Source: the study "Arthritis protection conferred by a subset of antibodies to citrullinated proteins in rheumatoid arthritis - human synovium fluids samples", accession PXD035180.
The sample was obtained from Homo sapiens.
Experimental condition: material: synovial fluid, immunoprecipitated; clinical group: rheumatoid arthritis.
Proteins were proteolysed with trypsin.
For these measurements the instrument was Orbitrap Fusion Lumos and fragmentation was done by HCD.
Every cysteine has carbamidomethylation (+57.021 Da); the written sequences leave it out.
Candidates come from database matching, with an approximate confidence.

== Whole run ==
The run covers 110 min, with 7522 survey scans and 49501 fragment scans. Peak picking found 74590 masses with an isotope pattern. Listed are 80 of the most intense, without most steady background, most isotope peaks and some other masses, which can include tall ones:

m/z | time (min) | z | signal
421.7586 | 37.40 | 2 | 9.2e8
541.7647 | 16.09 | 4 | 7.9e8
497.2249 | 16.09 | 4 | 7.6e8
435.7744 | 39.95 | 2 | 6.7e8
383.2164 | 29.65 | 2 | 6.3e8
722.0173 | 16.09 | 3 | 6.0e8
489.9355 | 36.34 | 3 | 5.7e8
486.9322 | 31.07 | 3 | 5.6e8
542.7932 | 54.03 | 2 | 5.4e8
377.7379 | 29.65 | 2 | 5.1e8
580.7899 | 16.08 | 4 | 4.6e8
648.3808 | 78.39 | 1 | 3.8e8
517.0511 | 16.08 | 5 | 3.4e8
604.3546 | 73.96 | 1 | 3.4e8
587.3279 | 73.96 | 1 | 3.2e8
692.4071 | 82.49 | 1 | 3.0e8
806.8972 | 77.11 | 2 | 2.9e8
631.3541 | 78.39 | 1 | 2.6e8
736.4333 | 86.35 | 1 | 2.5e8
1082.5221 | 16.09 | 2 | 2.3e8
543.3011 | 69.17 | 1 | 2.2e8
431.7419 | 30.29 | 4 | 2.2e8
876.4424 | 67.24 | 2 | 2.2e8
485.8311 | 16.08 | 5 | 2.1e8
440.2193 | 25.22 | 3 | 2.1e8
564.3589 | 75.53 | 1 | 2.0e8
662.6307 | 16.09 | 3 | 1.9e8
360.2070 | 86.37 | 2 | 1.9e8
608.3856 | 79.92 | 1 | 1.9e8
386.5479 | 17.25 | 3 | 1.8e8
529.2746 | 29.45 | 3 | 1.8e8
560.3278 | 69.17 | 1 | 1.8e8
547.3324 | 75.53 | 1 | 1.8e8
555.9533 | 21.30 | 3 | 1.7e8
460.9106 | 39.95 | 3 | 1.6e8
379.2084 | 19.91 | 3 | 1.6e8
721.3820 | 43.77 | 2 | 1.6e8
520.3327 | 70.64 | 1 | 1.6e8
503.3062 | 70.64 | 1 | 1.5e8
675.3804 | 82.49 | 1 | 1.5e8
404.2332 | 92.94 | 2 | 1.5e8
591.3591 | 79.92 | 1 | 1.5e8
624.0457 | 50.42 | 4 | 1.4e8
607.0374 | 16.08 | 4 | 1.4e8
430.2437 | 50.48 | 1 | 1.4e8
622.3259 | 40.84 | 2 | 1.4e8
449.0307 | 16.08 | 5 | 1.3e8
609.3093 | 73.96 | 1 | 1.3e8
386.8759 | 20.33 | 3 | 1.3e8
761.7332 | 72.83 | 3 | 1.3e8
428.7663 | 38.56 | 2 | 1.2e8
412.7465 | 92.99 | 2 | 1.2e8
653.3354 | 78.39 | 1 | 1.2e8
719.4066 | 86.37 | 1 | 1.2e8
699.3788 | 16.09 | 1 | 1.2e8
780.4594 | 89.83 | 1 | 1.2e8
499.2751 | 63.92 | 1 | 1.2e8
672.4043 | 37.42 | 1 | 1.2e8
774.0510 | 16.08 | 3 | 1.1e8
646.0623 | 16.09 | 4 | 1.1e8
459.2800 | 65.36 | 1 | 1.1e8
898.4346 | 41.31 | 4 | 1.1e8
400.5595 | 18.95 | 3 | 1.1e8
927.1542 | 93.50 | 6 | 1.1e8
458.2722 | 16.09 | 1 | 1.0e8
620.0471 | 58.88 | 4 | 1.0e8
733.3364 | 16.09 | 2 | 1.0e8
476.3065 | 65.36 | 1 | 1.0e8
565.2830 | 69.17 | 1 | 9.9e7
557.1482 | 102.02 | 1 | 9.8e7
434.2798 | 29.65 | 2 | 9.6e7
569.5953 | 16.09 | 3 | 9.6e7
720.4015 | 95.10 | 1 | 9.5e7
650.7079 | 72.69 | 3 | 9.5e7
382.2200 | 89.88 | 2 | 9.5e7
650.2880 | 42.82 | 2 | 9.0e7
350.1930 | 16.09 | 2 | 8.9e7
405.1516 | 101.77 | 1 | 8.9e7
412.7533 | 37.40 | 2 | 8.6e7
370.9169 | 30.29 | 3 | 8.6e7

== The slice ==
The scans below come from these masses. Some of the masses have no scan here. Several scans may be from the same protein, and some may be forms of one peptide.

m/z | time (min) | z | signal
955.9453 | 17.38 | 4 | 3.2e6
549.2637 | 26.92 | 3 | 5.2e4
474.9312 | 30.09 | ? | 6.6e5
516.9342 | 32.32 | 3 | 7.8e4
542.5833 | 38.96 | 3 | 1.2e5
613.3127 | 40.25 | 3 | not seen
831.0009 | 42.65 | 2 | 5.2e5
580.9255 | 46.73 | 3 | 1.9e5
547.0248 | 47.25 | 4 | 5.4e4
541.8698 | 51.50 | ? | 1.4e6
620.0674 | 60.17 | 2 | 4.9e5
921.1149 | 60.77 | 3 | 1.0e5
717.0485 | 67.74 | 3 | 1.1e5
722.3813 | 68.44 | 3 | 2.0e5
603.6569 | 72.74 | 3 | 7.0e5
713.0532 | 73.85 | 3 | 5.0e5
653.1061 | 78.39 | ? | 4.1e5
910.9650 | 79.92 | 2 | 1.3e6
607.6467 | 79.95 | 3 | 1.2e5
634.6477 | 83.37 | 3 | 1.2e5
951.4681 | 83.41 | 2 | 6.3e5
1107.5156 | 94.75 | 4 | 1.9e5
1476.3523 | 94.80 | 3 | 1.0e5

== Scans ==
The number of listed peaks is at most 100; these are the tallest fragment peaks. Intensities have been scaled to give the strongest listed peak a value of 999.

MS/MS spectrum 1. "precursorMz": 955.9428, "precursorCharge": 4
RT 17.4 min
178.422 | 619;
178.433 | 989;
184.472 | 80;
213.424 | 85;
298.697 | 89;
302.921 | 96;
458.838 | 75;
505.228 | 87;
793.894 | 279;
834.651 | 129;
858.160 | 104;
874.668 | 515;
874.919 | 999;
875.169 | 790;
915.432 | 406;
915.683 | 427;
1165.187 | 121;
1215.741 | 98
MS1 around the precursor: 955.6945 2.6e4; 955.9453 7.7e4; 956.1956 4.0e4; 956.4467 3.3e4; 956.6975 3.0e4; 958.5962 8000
Ranked matches: no confident match

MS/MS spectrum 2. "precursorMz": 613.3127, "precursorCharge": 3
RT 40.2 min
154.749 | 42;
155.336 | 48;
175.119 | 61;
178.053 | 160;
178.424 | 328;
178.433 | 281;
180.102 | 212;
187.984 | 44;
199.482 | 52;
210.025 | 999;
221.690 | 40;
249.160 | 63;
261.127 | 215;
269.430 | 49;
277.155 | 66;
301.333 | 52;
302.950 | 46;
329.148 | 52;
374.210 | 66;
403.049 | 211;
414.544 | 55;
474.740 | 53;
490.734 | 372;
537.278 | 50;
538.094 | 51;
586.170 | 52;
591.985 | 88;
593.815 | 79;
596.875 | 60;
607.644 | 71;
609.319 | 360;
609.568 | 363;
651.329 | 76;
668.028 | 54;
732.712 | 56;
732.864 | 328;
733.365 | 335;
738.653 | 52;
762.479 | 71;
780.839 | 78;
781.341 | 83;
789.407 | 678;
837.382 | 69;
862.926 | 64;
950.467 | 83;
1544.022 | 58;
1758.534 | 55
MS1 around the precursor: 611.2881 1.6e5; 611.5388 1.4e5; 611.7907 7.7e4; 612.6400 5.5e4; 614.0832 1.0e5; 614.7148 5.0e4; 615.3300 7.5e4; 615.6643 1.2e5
Ranked matches:
1. LM[+15.9949]IYEVSNRPSGVSNR (0.90)
Protein: Immunoglobulin lambda variable 2-14 (IGLV2-14, P01704)
Peaks accounted for:
- y1, 175.119
- b2, 261.127
- b3, 374.210
- b4, 537.278
- parent-64^3, 591.985
- parent-17^3, 607.644
- y12^2, 651.329
- y13^2, 732.864
- y13^2 M+1, 733.365
- y14^2, 789.407
- y15^2, 862.926

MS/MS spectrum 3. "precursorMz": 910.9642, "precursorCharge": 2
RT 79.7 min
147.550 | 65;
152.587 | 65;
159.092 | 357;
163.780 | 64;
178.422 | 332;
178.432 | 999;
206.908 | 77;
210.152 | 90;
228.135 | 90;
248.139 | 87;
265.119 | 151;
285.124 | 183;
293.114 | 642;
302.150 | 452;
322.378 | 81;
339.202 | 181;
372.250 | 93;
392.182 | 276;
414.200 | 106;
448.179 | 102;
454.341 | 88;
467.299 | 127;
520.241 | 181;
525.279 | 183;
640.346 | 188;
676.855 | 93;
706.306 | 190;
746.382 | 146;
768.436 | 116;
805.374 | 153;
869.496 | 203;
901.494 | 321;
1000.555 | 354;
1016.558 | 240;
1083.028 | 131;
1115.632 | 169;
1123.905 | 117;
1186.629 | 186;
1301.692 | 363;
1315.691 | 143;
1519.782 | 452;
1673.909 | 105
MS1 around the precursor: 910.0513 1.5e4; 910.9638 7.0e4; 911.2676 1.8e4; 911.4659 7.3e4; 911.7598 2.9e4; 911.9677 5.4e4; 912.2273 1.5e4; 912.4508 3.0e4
Ranked matches:
1. YEVQGEVFTKPQLWP (0.99)
Protein: C-reactive protein (CRP, P02741)
Peaks accounted for:
- W immonium, 159.092
- internal VQ, 228.135
- a2, 265.119
- b2, 293.114
- y2, 302.150
- internal PQL, 339.202
- b3, 392.182
- internal EVQG, 414.200
- internal KPQL, 467.299
- b4, 520.241
- y4-18, 525.279
- y5, 640.346
- b6, 706.306
- y6, 768.436
- b7, 805.374
- y7, 869.496
- y8, 1016.558
- y9, 1115.632
- y11, 1301.692
- b13, 1519.782

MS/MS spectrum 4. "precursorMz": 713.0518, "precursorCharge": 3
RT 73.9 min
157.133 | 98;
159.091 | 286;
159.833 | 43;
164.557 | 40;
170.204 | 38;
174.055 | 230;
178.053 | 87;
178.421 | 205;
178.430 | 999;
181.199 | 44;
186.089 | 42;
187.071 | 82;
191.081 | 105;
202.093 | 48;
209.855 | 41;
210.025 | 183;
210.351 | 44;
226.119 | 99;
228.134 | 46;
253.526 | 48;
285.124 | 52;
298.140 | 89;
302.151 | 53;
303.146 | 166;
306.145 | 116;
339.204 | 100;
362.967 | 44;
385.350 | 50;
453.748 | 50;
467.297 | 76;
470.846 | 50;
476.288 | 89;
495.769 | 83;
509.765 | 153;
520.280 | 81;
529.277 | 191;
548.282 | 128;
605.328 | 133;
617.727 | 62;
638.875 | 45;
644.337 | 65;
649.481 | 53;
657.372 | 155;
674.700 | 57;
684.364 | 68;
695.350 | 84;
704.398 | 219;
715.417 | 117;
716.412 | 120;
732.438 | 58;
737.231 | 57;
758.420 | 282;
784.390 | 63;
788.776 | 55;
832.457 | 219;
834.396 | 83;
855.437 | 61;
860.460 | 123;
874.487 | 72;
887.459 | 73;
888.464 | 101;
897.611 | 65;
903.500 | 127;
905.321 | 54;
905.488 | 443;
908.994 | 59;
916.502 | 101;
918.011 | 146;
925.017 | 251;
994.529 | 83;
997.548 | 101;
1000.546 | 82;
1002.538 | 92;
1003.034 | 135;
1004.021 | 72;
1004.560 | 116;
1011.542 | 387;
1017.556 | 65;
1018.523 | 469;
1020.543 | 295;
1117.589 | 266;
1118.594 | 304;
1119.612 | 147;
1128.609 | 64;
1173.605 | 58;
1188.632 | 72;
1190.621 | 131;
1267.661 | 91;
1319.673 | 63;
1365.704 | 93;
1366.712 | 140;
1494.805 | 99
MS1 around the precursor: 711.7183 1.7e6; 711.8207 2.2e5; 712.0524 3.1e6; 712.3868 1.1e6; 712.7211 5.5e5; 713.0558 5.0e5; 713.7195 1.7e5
Ranked matches:
1. ALKYEVQGEVFTKPQLW[+3.9949]P (0.90)
Protein: C-reactive protein (CRP, P02741)
Peaks accounted for:
- a2, 157.133
- W immonium, 159.091
- y2, 306.145
- internal PQL, 339.204
- internal KPQL, 467.297
- b4, 476.288
- b9^2, 509.765
- internal KYEV, 520.280
- y4-18, 529.277
- b5, 605.328
- y5, 644.337
- b6, 704.398
- b7, 832.457
- b16^2, 916.502
- y8-18, 1002.538
- b17-17^2, 1003.034
- b17^2, 1011.542
- b9, 1018.523
- y8, 1020.543
- b10, 1117.589
- b10 M+1, 1118.594
- y9, 1119.612
- b12, 1365.704
- b12 M+1, 1366.712

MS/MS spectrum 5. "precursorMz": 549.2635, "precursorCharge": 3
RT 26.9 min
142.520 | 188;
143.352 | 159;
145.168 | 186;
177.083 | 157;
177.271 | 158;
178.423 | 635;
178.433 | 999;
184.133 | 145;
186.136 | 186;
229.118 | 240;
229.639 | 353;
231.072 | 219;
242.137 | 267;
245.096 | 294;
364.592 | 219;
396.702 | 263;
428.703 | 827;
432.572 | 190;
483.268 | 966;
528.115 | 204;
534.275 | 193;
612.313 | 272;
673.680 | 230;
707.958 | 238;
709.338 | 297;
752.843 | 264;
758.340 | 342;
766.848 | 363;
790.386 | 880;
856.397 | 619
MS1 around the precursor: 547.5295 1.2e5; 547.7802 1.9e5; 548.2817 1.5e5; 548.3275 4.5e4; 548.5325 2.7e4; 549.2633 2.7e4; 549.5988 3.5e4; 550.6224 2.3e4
Ranked matches:
1. LDNRYQPM[+15.9949]EPNPR (0.90)
Protein: Myeloperoxidase (MPO, P05164)
Peaks accounted for:
- b2, 229.118
- y4^2, 242.137
- internal PM[+15.9949], 245.096
- y7-64^2, 396.702
- y7^2, 428.703
- y4, 483.268
- y5, 612.313
- y11^2, 709.338
- y12-17^2, 758.340
- y12^2, 766.848
- b6, 790.386
- y7, 856.397

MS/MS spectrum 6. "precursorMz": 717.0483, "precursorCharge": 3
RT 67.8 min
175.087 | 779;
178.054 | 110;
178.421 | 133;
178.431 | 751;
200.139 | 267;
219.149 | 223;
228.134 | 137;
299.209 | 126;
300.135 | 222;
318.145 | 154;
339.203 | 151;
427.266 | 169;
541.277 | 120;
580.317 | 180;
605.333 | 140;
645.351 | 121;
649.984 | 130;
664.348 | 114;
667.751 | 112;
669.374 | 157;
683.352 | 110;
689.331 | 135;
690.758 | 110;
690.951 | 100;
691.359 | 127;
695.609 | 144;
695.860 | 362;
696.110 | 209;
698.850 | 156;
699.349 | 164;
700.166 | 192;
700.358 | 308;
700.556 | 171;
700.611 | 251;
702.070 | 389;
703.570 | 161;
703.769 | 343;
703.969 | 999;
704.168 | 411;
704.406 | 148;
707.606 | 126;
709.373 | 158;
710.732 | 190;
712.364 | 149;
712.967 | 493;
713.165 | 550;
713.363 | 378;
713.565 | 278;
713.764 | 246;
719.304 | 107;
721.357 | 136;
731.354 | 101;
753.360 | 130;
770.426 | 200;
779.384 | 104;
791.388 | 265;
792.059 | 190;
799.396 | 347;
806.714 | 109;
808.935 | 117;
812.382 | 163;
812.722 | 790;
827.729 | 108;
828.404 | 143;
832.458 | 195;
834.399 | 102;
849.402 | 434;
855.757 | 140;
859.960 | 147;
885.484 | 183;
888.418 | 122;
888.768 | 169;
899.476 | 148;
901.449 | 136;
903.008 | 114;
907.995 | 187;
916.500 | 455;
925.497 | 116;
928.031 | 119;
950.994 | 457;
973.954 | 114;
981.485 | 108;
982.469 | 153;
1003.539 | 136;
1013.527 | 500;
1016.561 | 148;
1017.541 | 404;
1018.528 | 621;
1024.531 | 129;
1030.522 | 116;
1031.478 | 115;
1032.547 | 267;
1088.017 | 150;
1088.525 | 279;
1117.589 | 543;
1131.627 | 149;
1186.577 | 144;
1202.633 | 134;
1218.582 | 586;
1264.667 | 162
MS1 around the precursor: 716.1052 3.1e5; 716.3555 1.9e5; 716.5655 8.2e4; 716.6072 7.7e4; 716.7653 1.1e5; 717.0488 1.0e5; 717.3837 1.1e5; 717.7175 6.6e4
Relative to scan 4, the neutral mass is about 11.99 Da heavier. The peaks in common include that scan's b5, b6, b7, b9, b10 and b16^2. Shifted by that mass, divided by the ion's charge: scan 4's b17^2 to 1017.541, y8 to 1032.547, y9 to 1131.627.
Ranked matches:
1. ALKYEVQGEVFTKPQLW[+15.9949]P (0.90)
Protein: C-reactive protein (CRP, P02741)
Peaks accounted for:
- y2-18, 300.135
- y2, 318.145
- y4-18, 541.277
- b5, 605.333
- b12^2, 683.352
- b6, 704.406
- b7, 832.458
- b15^2, 859.960
- y7, 885.484
- b16-17^2, 907.995
- b16^2, 916.500
- b17^2, 1017.541
- b9, 1018.528
- y8, 1032.547
- b10, 1117.589
- y9, 1131.627
- b11, 1264.667

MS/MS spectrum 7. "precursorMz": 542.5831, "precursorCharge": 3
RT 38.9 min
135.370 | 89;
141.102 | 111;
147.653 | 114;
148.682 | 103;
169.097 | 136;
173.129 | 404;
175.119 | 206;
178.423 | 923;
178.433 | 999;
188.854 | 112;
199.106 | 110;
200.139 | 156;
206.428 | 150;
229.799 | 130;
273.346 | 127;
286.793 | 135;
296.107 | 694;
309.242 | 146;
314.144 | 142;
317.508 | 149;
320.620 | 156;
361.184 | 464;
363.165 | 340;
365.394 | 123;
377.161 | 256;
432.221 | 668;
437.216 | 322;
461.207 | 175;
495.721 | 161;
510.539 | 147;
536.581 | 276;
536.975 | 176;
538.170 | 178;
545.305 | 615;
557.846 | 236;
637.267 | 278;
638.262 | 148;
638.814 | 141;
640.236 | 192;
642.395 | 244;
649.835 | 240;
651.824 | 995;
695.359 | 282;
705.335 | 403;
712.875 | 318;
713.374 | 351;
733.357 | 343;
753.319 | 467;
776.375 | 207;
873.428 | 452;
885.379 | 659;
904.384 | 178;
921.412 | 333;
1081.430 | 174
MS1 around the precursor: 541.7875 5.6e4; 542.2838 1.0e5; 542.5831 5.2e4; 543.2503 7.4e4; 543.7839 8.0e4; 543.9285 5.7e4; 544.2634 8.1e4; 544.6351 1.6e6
Ranked matches:
1. CYCRIPACIAGER (0.99)
Protein: Neutrophil defensin 3 (DEFA3, P59666) (or a close relative)
Peaks accounted for:
- internal PA-28, 141.102
- internal PA, 169.097
- y1, 175.119
- a2, 296.107
- b4^2, 320.620
- y3, 361.184
- b5^2, 377.161
- y4, 432.221
- y8^2, 437.216
- b7^2, 461.207
- parent-18^3, 536.581
- y5, 545.305
- b4, 640.236
- y11^2, 651.824
- y6, 705.335
- y12^2, 733.357
- b5, 753.319
- y7, 776.375
- y8, 873.428
- b7-17, 904.384
- b7, 921.412
- b8, 1081.430

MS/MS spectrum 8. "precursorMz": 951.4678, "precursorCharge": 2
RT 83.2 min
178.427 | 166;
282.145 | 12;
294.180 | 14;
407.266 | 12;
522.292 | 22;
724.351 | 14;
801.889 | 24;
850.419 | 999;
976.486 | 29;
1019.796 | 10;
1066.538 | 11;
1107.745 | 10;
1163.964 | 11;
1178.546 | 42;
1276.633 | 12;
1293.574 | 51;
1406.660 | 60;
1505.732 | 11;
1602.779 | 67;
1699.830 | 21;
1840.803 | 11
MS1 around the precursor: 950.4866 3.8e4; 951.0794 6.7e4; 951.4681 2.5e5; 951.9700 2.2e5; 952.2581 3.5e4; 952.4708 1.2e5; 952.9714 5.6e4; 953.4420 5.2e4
Ranked matches:
1. TTPPVLDSDGSFFLYSR (0.90)
Protein: Immunoglobulin heavy constant gamma 4 (IGHG4, P01861)
Peaks accounted for:
- b3-18, 282.145
- internal PPV, 294.180
- internal PPVL, 407.266
- internal PPVLD, 522.292
- y14^2, 801.889
- y15^2, 850.419
- y8, 976.486
- y10, 1178.546
- y11, 1293.574
- y12, 1406.660
- y13, 1505.732
- y14, 1602.779
- y15, 1699.830

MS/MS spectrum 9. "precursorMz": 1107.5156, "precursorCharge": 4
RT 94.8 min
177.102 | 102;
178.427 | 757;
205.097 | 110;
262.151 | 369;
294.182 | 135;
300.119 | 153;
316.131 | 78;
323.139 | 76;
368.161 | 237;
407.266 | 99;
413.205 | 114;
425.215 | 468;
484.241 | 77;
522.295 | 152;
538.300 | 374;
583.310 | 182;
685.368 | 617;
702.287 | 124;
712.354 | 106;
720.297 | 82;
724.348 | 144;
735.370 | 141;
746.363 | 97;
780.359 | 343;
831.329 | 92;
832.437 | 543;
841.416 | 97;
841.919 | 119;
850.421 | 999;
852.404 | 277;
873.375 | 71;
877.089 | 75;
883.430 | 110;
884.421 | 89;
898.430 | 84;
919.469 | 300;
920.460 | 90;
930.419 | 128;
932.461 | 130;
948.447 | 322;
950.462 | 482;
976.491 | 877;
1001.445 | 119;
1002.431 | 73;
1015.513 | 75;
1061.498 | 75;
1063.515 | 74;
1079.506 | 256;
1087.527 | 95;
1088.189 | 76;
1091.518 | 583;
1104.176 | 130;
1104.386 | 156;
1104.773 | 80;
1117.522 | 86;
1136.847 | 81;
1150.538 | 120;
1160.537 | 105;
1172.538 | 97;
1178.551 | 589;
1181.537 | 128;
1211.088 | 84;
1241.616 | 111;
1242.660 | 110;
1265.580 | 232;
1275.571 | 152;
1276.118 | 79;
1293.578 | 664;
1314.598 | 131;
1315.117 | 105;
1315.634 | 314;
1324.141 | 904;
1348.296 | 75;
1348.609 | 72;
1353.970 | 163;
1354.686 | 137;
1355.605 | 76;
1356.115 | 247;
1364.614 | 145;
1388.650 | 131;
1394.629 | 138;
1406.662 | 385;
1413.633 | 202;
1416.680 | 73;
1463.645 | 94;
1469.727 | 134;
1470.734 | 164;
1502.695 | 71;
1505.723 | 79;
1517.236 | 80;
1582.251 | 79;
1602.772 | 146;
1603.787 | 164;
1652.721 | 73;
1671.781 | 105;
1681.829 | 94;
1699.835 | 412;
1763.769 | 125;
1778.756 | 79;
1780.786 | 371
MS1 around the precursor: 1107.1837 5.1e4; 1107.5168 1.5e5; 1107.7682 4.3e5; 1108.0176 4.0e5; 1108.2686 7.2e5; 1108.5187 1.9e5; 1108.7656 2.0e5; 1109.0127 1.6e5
Against scan 8, this peptide measures about 2525.11 Da heavier. Recurring here: scan 8's y8, y10, y11, y12, y13, y14, y15 and y15^2.
Ranked matches:
1. GFYPSDIAVEWESNGQPENNYKTTPPVLDSDGSFFLYSR (0.99)
Protein: Immunoglobulin heavy constant gamma 4 (IGHG4, P01861)
Peaks accounted for:
- a2, 177.102
- b2, 205.097
- y2, 262.151
- internal PPV, 294.182
- internal PSD, 300.119
- internal EW, 316.131
- b3, 368.161
- internal PPVL, 407.266
- internal PSDI, 413.205
- y3, 425.215
- internal PSDIA, 484.241
- internal PPVLD, 522.295
- y4, 538.300
- internal PSDIAV, 583.310
- y5, 685.368
- b7, 780.359
- y6, 832.437
- y15-18^2, 841.416
- y15-18^2 M+1, 841.919
- y15^2, 850.421
- y7, 919.469
- b9-18, 932.461
- b9, 950.462
- y8, 976.491
- y18^2, 1015.513
- b10-18, 1061.498
- b10, 1079.506
- y9, 1091.518
- y10-18, 1160.537
- y10, 1178.551
- y21^2, 1211.088
- b11, 1265.580
- y11-18, 1275.571
- y11, 1293.578
- y23-17^2, 1315.634
- y23^2, 1324.141
- y36^3, 1353.970
- b24-18^2, 1355.605
- b24^2, 1364.614
- y12-18, 1388.650
- b12, 1394.629
- y12, 1406.662
- y25^2, 1416.680
- b13-18, 1463.645
- b27-17^2, 1502.695
- y13, 1505.723
- y14, 1602.772
- y14 M+1, 1603.787
- b15, 1652.721
- y15-18, 1681.829
- y15, 1699.835
- b16-17, 1763.769
- b16, 1780.786

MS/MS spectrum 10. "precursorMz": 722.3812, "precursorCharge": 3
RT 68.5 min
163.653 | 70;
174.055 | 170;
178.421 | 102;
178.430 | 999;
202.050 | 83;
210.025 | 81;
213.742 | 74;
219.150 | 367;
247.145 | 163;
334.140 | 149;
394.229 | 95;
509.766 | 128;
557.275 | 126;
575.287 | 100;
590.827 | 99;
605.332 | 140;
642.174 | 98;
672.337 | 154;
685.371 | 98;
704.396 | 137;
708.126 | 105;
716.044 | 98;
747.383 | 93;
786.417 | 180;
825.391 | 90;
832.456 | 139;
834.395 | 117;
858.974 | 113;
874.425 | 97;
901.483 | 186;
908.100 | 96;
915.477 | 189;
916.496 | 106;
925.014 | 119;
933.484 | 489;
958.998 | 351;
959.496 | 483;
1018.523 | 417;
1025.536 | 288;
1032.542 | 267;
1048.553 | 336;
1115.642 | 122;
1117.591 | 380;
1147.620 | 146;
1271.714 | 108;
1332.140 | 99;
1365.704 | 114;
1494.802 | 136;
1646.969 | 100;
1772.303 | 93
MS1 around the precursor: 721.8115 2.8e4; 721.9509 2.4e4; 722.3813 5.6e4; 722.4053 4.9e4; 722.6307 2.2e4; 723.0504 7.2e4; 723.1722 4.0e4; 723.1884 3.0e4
Against scan 6, the neutral mass is about 16.00 Da heavier. The peaks in common include scan 6's b5, b6, b7, b9, b10 and b16^2. Moved by the same mass, divided by the ion's charge: that scan's b17^2 to 1025.536, y2 to 334.140, y7 to 901.483, y8 to 1048.553, y9 to 1147.620.
Ranked matches:
1. ALKYEVQGEVFTKPQLW[+31.9898]P (0.90)
Protein: C-reactive protein (CRP, P02741)
Peaks accounted for:
- y2, 334.140
- b9^2, 509.766
- y4-18, 557.275
- y4, 575.287
- b5, 605.332
- y5, 672.337
- b6, 704.396
- b7, 832.456
- y7, 901.483
- b16^2, 916.496
- b9, 1018.523
- b17^2, 1025.536
- y8, 1048.553
- b10, 1117.591
- y9, 1147.620
- b12, 1365.704

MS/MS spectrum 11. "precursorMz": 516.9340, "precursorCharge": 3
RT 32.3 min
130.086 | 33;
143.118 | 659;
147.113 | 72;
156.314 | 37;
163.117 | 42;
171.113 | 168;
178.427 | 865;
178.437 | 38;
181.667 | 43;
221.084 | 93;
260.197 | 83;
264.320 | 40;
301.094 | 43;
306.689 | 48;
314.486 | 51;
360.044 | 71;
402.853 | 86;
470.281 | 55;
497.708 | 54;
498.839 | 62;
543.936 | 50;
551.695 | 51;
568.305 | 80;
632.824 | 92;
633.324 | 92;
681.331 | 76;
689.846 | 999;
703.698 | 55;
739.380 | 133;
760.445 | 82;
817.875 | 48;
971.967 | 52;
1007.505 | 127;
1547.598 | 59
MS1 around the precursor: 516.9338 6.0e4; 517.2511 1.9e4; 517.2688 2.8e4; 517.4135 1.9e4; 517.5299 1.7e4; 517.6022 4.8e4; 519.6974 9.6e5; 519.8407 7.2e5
Ranked matches:
1. AVNEKSCNCLLLK (0.99)
Protein: Alpha-enolase (ENO1, P06733)
Peaks accounted for:
- y1-17, 130.086
- a2, 143.118
- y1, 147.113
- b2, 171.113
- y2, 260.197
- y9^2, 568.305
- y10^2, 632.824
- y10^2 M+1, 633.324
- y11-17^2, 681.331
- y11^2, 689.846
- y12^2, 739.380
- y6, 760.445
- y8, 1007.505

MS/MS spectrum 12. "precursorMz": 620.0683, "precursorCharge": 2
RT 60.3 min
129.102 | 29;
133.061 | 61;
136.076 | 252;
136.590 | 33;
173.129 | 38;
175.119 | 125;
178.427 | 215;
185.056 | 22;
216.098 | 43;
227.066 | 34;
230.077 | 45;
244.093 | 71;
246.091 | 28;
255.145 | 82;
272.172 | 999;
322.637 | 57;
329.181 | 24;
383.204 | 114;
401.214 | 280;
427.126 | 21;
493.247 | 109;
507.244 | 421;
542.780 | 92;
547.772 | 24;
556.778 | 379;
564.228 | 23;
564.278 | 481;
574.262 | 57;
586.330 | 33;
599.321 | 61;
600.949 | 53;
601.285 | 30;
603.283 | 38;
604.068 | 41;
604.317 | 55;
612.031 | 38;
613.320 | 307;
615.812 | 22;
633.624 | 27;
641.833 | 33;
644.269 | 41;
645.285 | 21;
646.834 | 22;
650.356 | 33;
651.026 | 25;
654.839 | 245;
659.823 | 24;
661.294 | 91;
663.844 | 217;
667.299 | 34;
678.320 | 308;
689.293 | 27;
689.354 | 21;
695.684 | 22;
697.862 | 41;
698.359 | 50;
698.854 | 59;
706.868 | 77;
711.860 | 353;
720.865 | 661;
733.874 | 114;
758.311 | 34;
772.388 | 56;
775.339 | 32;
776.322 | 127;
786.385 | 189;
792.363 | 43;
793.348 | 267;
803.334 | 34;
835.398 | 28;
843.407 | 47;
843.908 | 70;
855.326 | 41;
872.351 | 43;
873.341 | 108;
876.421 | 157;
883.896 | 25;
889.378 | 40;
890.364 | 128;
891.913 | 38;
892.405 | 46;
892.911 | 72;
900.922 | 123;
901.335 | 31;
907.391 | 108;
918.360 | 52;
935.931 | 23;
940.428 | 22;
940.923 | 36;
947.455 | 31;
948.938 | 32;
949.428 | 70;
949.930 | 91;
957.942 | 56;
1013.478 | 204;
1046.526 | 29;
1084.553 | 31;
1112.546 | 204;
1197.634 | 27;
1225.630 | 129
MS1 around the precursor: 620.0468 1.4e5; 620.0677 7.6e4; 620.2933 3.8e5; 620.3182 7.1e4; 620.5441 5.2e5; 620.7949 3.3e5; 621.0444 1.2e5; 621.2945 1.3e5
Ranked matches: not identified

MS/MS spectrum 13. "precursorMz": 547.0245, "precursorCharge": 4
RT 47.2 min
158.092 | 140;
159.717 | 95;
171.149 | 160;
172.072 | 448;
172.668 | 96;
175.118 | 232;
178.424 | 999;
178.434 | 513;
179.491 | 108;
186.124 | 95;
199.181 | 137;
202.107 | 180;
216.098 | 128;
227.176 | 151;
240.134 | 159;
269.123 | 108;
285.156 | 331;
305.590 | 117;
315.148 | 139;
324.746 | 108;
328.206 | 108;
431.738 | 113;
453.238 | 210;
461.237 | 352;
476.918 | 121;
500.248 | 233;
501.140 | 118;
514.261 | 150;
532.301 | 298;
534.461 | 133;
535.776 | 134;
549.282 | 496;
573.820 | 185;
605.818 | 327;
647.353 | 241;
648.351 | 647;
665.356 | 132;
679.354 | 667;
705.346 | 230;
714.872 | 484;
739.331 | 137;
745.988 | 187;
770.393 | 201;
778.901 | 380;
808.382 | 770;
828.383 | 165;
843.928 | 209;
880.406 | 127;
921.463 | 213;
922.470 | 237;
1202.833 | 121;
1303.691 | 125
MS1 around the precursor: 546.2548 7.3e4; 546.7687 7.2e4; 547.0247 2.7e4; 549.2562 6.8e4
Ranked matches:
1. NATNVEQAFM[+15.9949]TM[+15.9949]AAEIKKR (0.90)
Protein: Ras-related protein Rab-1B (RAB1B, Q9H0U4)
Peaks accounted for:
- a2, 158.092
- y1, 175.118
- b3-18, 269.123
- y11^3, 453.238
- y12^3, 476.918
- b5, 500.248
- y9^2, 532.301
- y10-64^2, 573.820
- y10^2, 605.818
- y11-64^2, 647.353
- y11^2, 679.354
- y12^2, 714.872
- b7-18, 739.331
- y13-17^2, 770.393
- y13^2, 778.901
- b8, 828.383
Likely interfering peptide: GNLCVNLM[+15.9949]R [z=2] - b2 172.072, b3 285.156, y4 549.282, y5 648.351, y6 808.382, y7 921.463

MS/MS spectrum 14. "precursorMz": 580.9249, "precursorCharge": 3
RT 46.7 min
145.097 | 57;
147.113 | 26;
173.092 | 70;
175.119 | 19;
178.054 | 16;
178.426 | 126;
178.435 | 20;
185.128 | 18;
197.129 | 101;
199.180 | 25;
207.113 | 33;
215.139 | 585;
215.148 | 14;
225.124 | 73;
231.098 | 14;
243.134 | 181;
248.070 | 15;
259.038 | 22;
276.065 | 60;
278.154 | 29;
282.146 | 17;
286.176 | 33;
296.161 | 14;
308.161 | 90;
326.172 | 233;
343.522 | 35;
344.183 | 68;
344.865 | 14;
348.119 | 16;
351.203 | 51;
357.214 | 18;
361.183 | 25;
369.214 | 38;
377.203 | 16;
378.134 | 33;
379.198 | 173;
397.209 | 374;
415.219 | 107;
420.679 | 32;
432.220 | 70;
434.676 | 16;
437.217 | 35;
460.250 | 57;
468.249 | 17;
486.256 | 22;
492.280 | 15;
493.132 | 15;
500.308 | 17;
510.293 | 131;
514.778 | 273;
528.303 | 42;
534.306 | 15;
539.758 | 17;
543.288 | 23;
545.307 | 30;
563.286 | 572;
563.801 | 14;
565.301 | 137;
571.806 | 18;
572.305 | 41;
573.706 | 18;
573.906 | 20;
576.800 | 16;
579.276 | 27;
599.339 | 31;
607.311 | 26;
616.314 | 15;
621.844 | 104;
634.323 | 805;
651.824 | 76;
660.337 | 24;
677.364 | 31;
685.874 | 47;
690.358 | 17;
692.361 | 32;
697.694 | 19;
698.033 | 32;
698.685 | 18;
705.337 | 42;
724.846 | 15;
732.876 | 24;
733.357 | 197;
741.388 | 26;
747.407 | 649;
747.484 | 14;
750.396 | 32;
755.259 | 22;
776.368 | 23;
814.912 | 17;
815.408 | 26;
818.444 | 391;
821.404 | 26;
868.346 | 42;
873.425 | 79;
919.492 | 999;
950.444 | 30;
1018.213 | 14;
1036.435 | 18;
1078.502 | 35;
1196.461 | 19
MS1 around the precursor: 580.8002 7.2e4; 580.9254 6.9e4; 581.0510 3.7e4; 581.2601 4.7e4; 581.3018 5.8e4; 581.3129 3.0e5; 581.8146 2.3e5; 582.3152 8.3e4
Compared with scan 7, this peptide measures about 115.03 Da heavier. The peaks in common include that scan's y4, y5, y6, y7, y8, y8^2, y11^2 and y12^2. Shifted by that mass, divided by the ion's charge: scan 7's b4 to 755.259 (b5 here), b4^2 to 378.134 (b5^2 here), b5 to 868.346 (b6 here), b5^2 to 434.676 (b6^2 here), b7 to 1036.435 (b8 here).
Ranked matches:
1. DCYCRIPACIAGER (0.99)
Protein: Neutrophil defensin 3 (DEFA3, P59666)
Peaks accounted for:
- y1, 175.119
- a2, 248.070
- b2, 276.065
- y3, 361.183
- b5^2, 378.134
- y4, 432.220
- b6^2, 434.676
- y8^2, 437.217
- y5, 545.307
- y10^2, 571.806
- y11^2, 651.824
- y6, 705.337
- y12-17^2, 724.846
- y12^2, 733.357
- b5, 755.259
- y7, 776.368
- b6, 868.346
- y8, 873.425
- b8, 1036.435
- b9, 1196.461

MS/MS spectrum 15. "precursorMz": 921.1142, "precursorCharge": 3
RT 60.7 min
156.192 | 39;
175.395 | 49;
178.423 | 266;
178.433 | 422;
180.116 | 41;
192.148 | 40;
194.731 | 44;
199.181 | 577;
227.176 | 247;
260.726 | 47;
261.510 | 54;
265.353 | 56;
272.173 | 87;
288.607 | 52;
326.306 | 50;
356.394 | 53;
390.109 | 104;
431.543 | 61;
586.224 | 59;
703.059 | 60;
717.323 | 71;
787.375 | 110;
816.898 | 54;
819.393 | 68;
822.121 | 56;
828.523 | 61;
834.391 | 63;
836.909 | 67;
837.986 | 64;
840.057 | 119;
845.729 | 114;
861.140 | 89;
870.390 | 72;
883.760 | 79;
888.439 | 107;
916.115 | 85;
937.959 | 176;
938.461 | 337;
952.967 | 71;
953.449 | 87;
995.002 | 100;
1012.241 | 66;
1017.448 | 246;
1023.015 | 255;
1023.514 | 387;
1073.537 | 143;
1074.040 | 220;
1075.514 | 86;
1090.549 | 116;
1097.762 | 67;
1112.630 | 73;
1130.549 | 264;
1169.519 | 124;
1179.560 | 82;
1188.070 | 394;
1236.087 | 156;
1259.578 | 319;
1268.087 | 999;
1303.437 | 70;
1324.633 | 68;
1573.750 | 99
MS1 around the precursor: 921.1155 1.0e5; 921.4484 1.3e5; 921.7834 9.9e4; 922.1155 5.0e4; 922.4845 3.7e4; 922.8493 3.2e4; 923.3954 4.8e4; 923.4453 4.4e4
Ranked matches:
1. IICDNTGITTVSKNNIFM[+15.9949]SNSYPR (0.99)
Protein: Myeloperoxidase (MPO, P05164)
Peaks accounted for:
- a2, 199.181
- b2, 227.176
- y2, 272.173
- internal CDN, 390.109
- b6, 717.323
- y13^2, 787.375
- y14^2, 836.909
- y22^3, 845.729
- y7, 870.390
- y16^2, 937.959
- y16^2 M+1, 938.461
- y8-64, 953.449
- y8, 1017.448
- y18^2, 1023.015
- y18^2 M+1, 1023.514
- y19^2, 1073.537
- y19^2 M+1, 1074.040
- y21-17^2, 1179.560
- y21^2, 1188.070
- y22-64^2, 1236.087
- y22-17^2, 1259.578
- y22^2, 1268.087
- y23^2, 1324.633
- y13, 1573.750

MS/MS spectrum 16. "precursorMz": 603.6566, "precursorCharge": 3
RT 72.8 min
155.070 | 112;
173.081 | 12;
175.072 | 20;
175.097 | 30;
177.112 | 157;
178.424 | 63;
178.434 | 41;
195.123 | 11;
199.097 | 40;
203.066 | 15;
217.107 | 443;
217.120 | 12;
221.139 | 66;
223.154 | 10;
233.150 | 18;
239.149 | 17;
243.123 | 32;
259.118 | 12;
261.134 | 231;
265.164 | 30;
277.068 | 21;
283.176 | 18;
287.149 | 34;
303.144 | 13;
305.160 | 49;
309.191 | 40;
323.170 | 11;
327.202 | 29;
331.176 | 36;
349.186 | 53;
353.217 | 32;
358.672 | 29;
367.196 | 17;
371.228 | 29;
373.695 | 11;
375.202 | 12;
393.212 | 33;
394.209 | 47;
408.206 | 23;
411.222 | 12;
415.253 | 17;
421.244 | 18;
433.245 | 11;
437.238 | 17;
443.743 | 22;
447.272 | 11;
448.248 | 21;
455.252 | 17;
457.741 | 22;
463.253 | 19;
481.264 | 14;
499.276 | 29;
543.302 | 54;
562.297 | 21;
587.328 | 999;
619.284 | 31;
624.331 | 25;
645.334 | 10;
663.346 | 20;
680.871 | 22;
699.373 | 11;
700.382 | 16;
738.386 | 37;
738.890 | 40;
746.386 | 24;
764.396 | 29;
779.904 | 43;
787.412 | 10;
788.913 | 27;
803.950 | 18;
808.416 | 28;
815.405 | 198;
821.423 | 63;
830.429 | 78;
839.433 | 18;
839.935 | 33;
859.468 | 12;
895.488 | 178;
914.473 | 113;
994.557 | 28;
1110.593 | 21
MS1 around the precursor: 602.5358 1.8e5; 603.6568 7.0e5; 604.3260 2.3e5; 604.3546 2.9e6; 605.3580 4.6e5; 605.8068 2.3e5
Ranked matches:
1. DSPRYPVVPVHLDTTI (0.99)
Protein: Eosinophil cationic protein (RNASE3, P12724)
Peaks accounted for:
- a2, 175.072
- b2, 203.066
- y2, 233.150
- b6^2, 358.672
- b7^2, 408.206
- internal PVHL, 447.272
- y8^2, 448.248
- b8^2, 457.741
- internal PVHLD, 562.297
- b5, 619.284
- b11^2, 624.331
- internal PVHLDT, 663.346
- b12^2, 680.871
- y6, 699.373
- b13^2, 738.386
- b13^2 M+1, 738.890
- b14-18^2, 779.904
- a7, 787.412
- b14^2, 788.913
- y14^2, 803.950
- b7, 815.405
- b15-18^2, 830.429
- b15^2, 839.433
- b15^2 M+1, 839.935
- y8, 895.488
- b8, 914.473
- y9, 994.557
- b10, 1110.593

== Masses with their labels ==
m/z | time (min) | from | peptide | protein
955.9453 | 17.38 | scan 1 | not assigned | -
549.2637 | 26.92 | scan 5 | LDNRYQPM[+15.9949]EPNPR | MPO
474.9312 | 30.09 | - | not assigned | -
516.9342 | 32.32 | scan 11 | AVNEKSCNCLLLK | ENO1
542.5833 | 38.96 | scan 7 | CYCRIPACIAGER | DEFA3 (or a close relative)
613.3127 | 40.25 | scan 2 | LM[+15.9949]IYEVSNRPSGVSNR | IGLV2-14
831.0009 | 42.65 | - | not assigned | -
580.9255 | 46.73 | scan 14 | DCYCRIPACIAGER | DEFA3
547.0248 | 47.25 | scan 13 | NATNVEQAFM[+15.9949]TM[+15.9949]AAEIKKR | RAB1B
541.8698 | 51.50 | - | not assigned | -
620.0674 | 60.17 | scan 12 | not assigned | -
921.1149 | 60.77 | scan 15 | IICDNTGITTVSKNNIFM[+15.9949]SNSYPR | MPO
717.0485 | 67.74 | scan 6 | ALKYEVQGEVFTKPQLW[+15.9949]P | CRP
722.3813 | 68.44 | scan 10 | ALKYEVQGEVFTKPQLW[+31.9898]P | CRP
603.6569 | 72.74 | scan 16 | DSPRYPVVPVHLDTTI | RNASE3
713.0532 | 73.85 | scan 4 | ALKYEVQGEVFTKPQLW[+3.9949]P | CRP
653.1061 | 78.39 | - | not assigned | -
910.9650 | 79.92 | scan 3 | YEVQGEVFTKPQLWP | CRP
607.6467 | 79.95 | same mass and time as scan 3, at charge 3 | YEVQGEVFTKPQLWP | CRP
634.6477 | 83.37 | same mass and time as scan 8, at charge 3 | TTPPVLDSDGSFFLYSR | IGHG4
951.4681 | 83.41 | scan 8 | TTPPVLDSDGSFFLYSR | IGHG4
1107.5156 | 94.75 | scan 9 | GFYPSDIAVEWESNGQPENNYKTTPPVLDSDGSFFLYSR | IGHG4
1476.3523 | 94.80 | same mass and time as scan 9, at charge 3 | GFYPSDIAVEWESNGQPENNYKTTPPVLDSDGSFFLYSR | IGHG4

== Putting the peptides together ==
- Scans 3, 4, 6 and 10: 2 peptides of C-reactive protein (CRP, P02741). These scans cover residues 207-224 of its 224 residues.
- Scans 5 and 15: 2 peptides of Myeloperoxidase (MPO, P05164). These scans cover residues 512-524 and 702-725 of its 745 residues.
- Scans 7 and 14: 2 peptides of Neutrophil defensin 3 (DEFA3, P59666). These scans cover residues 65-78 of its 94 residues. 1 of the peptides could also come from a close relative.
- Scans 8 and 9: 2 peptides of Immunoglobulin heavy constant gamma 4 (IGHG4, P01861). These scans cover residues 251-289 of its 396 residues.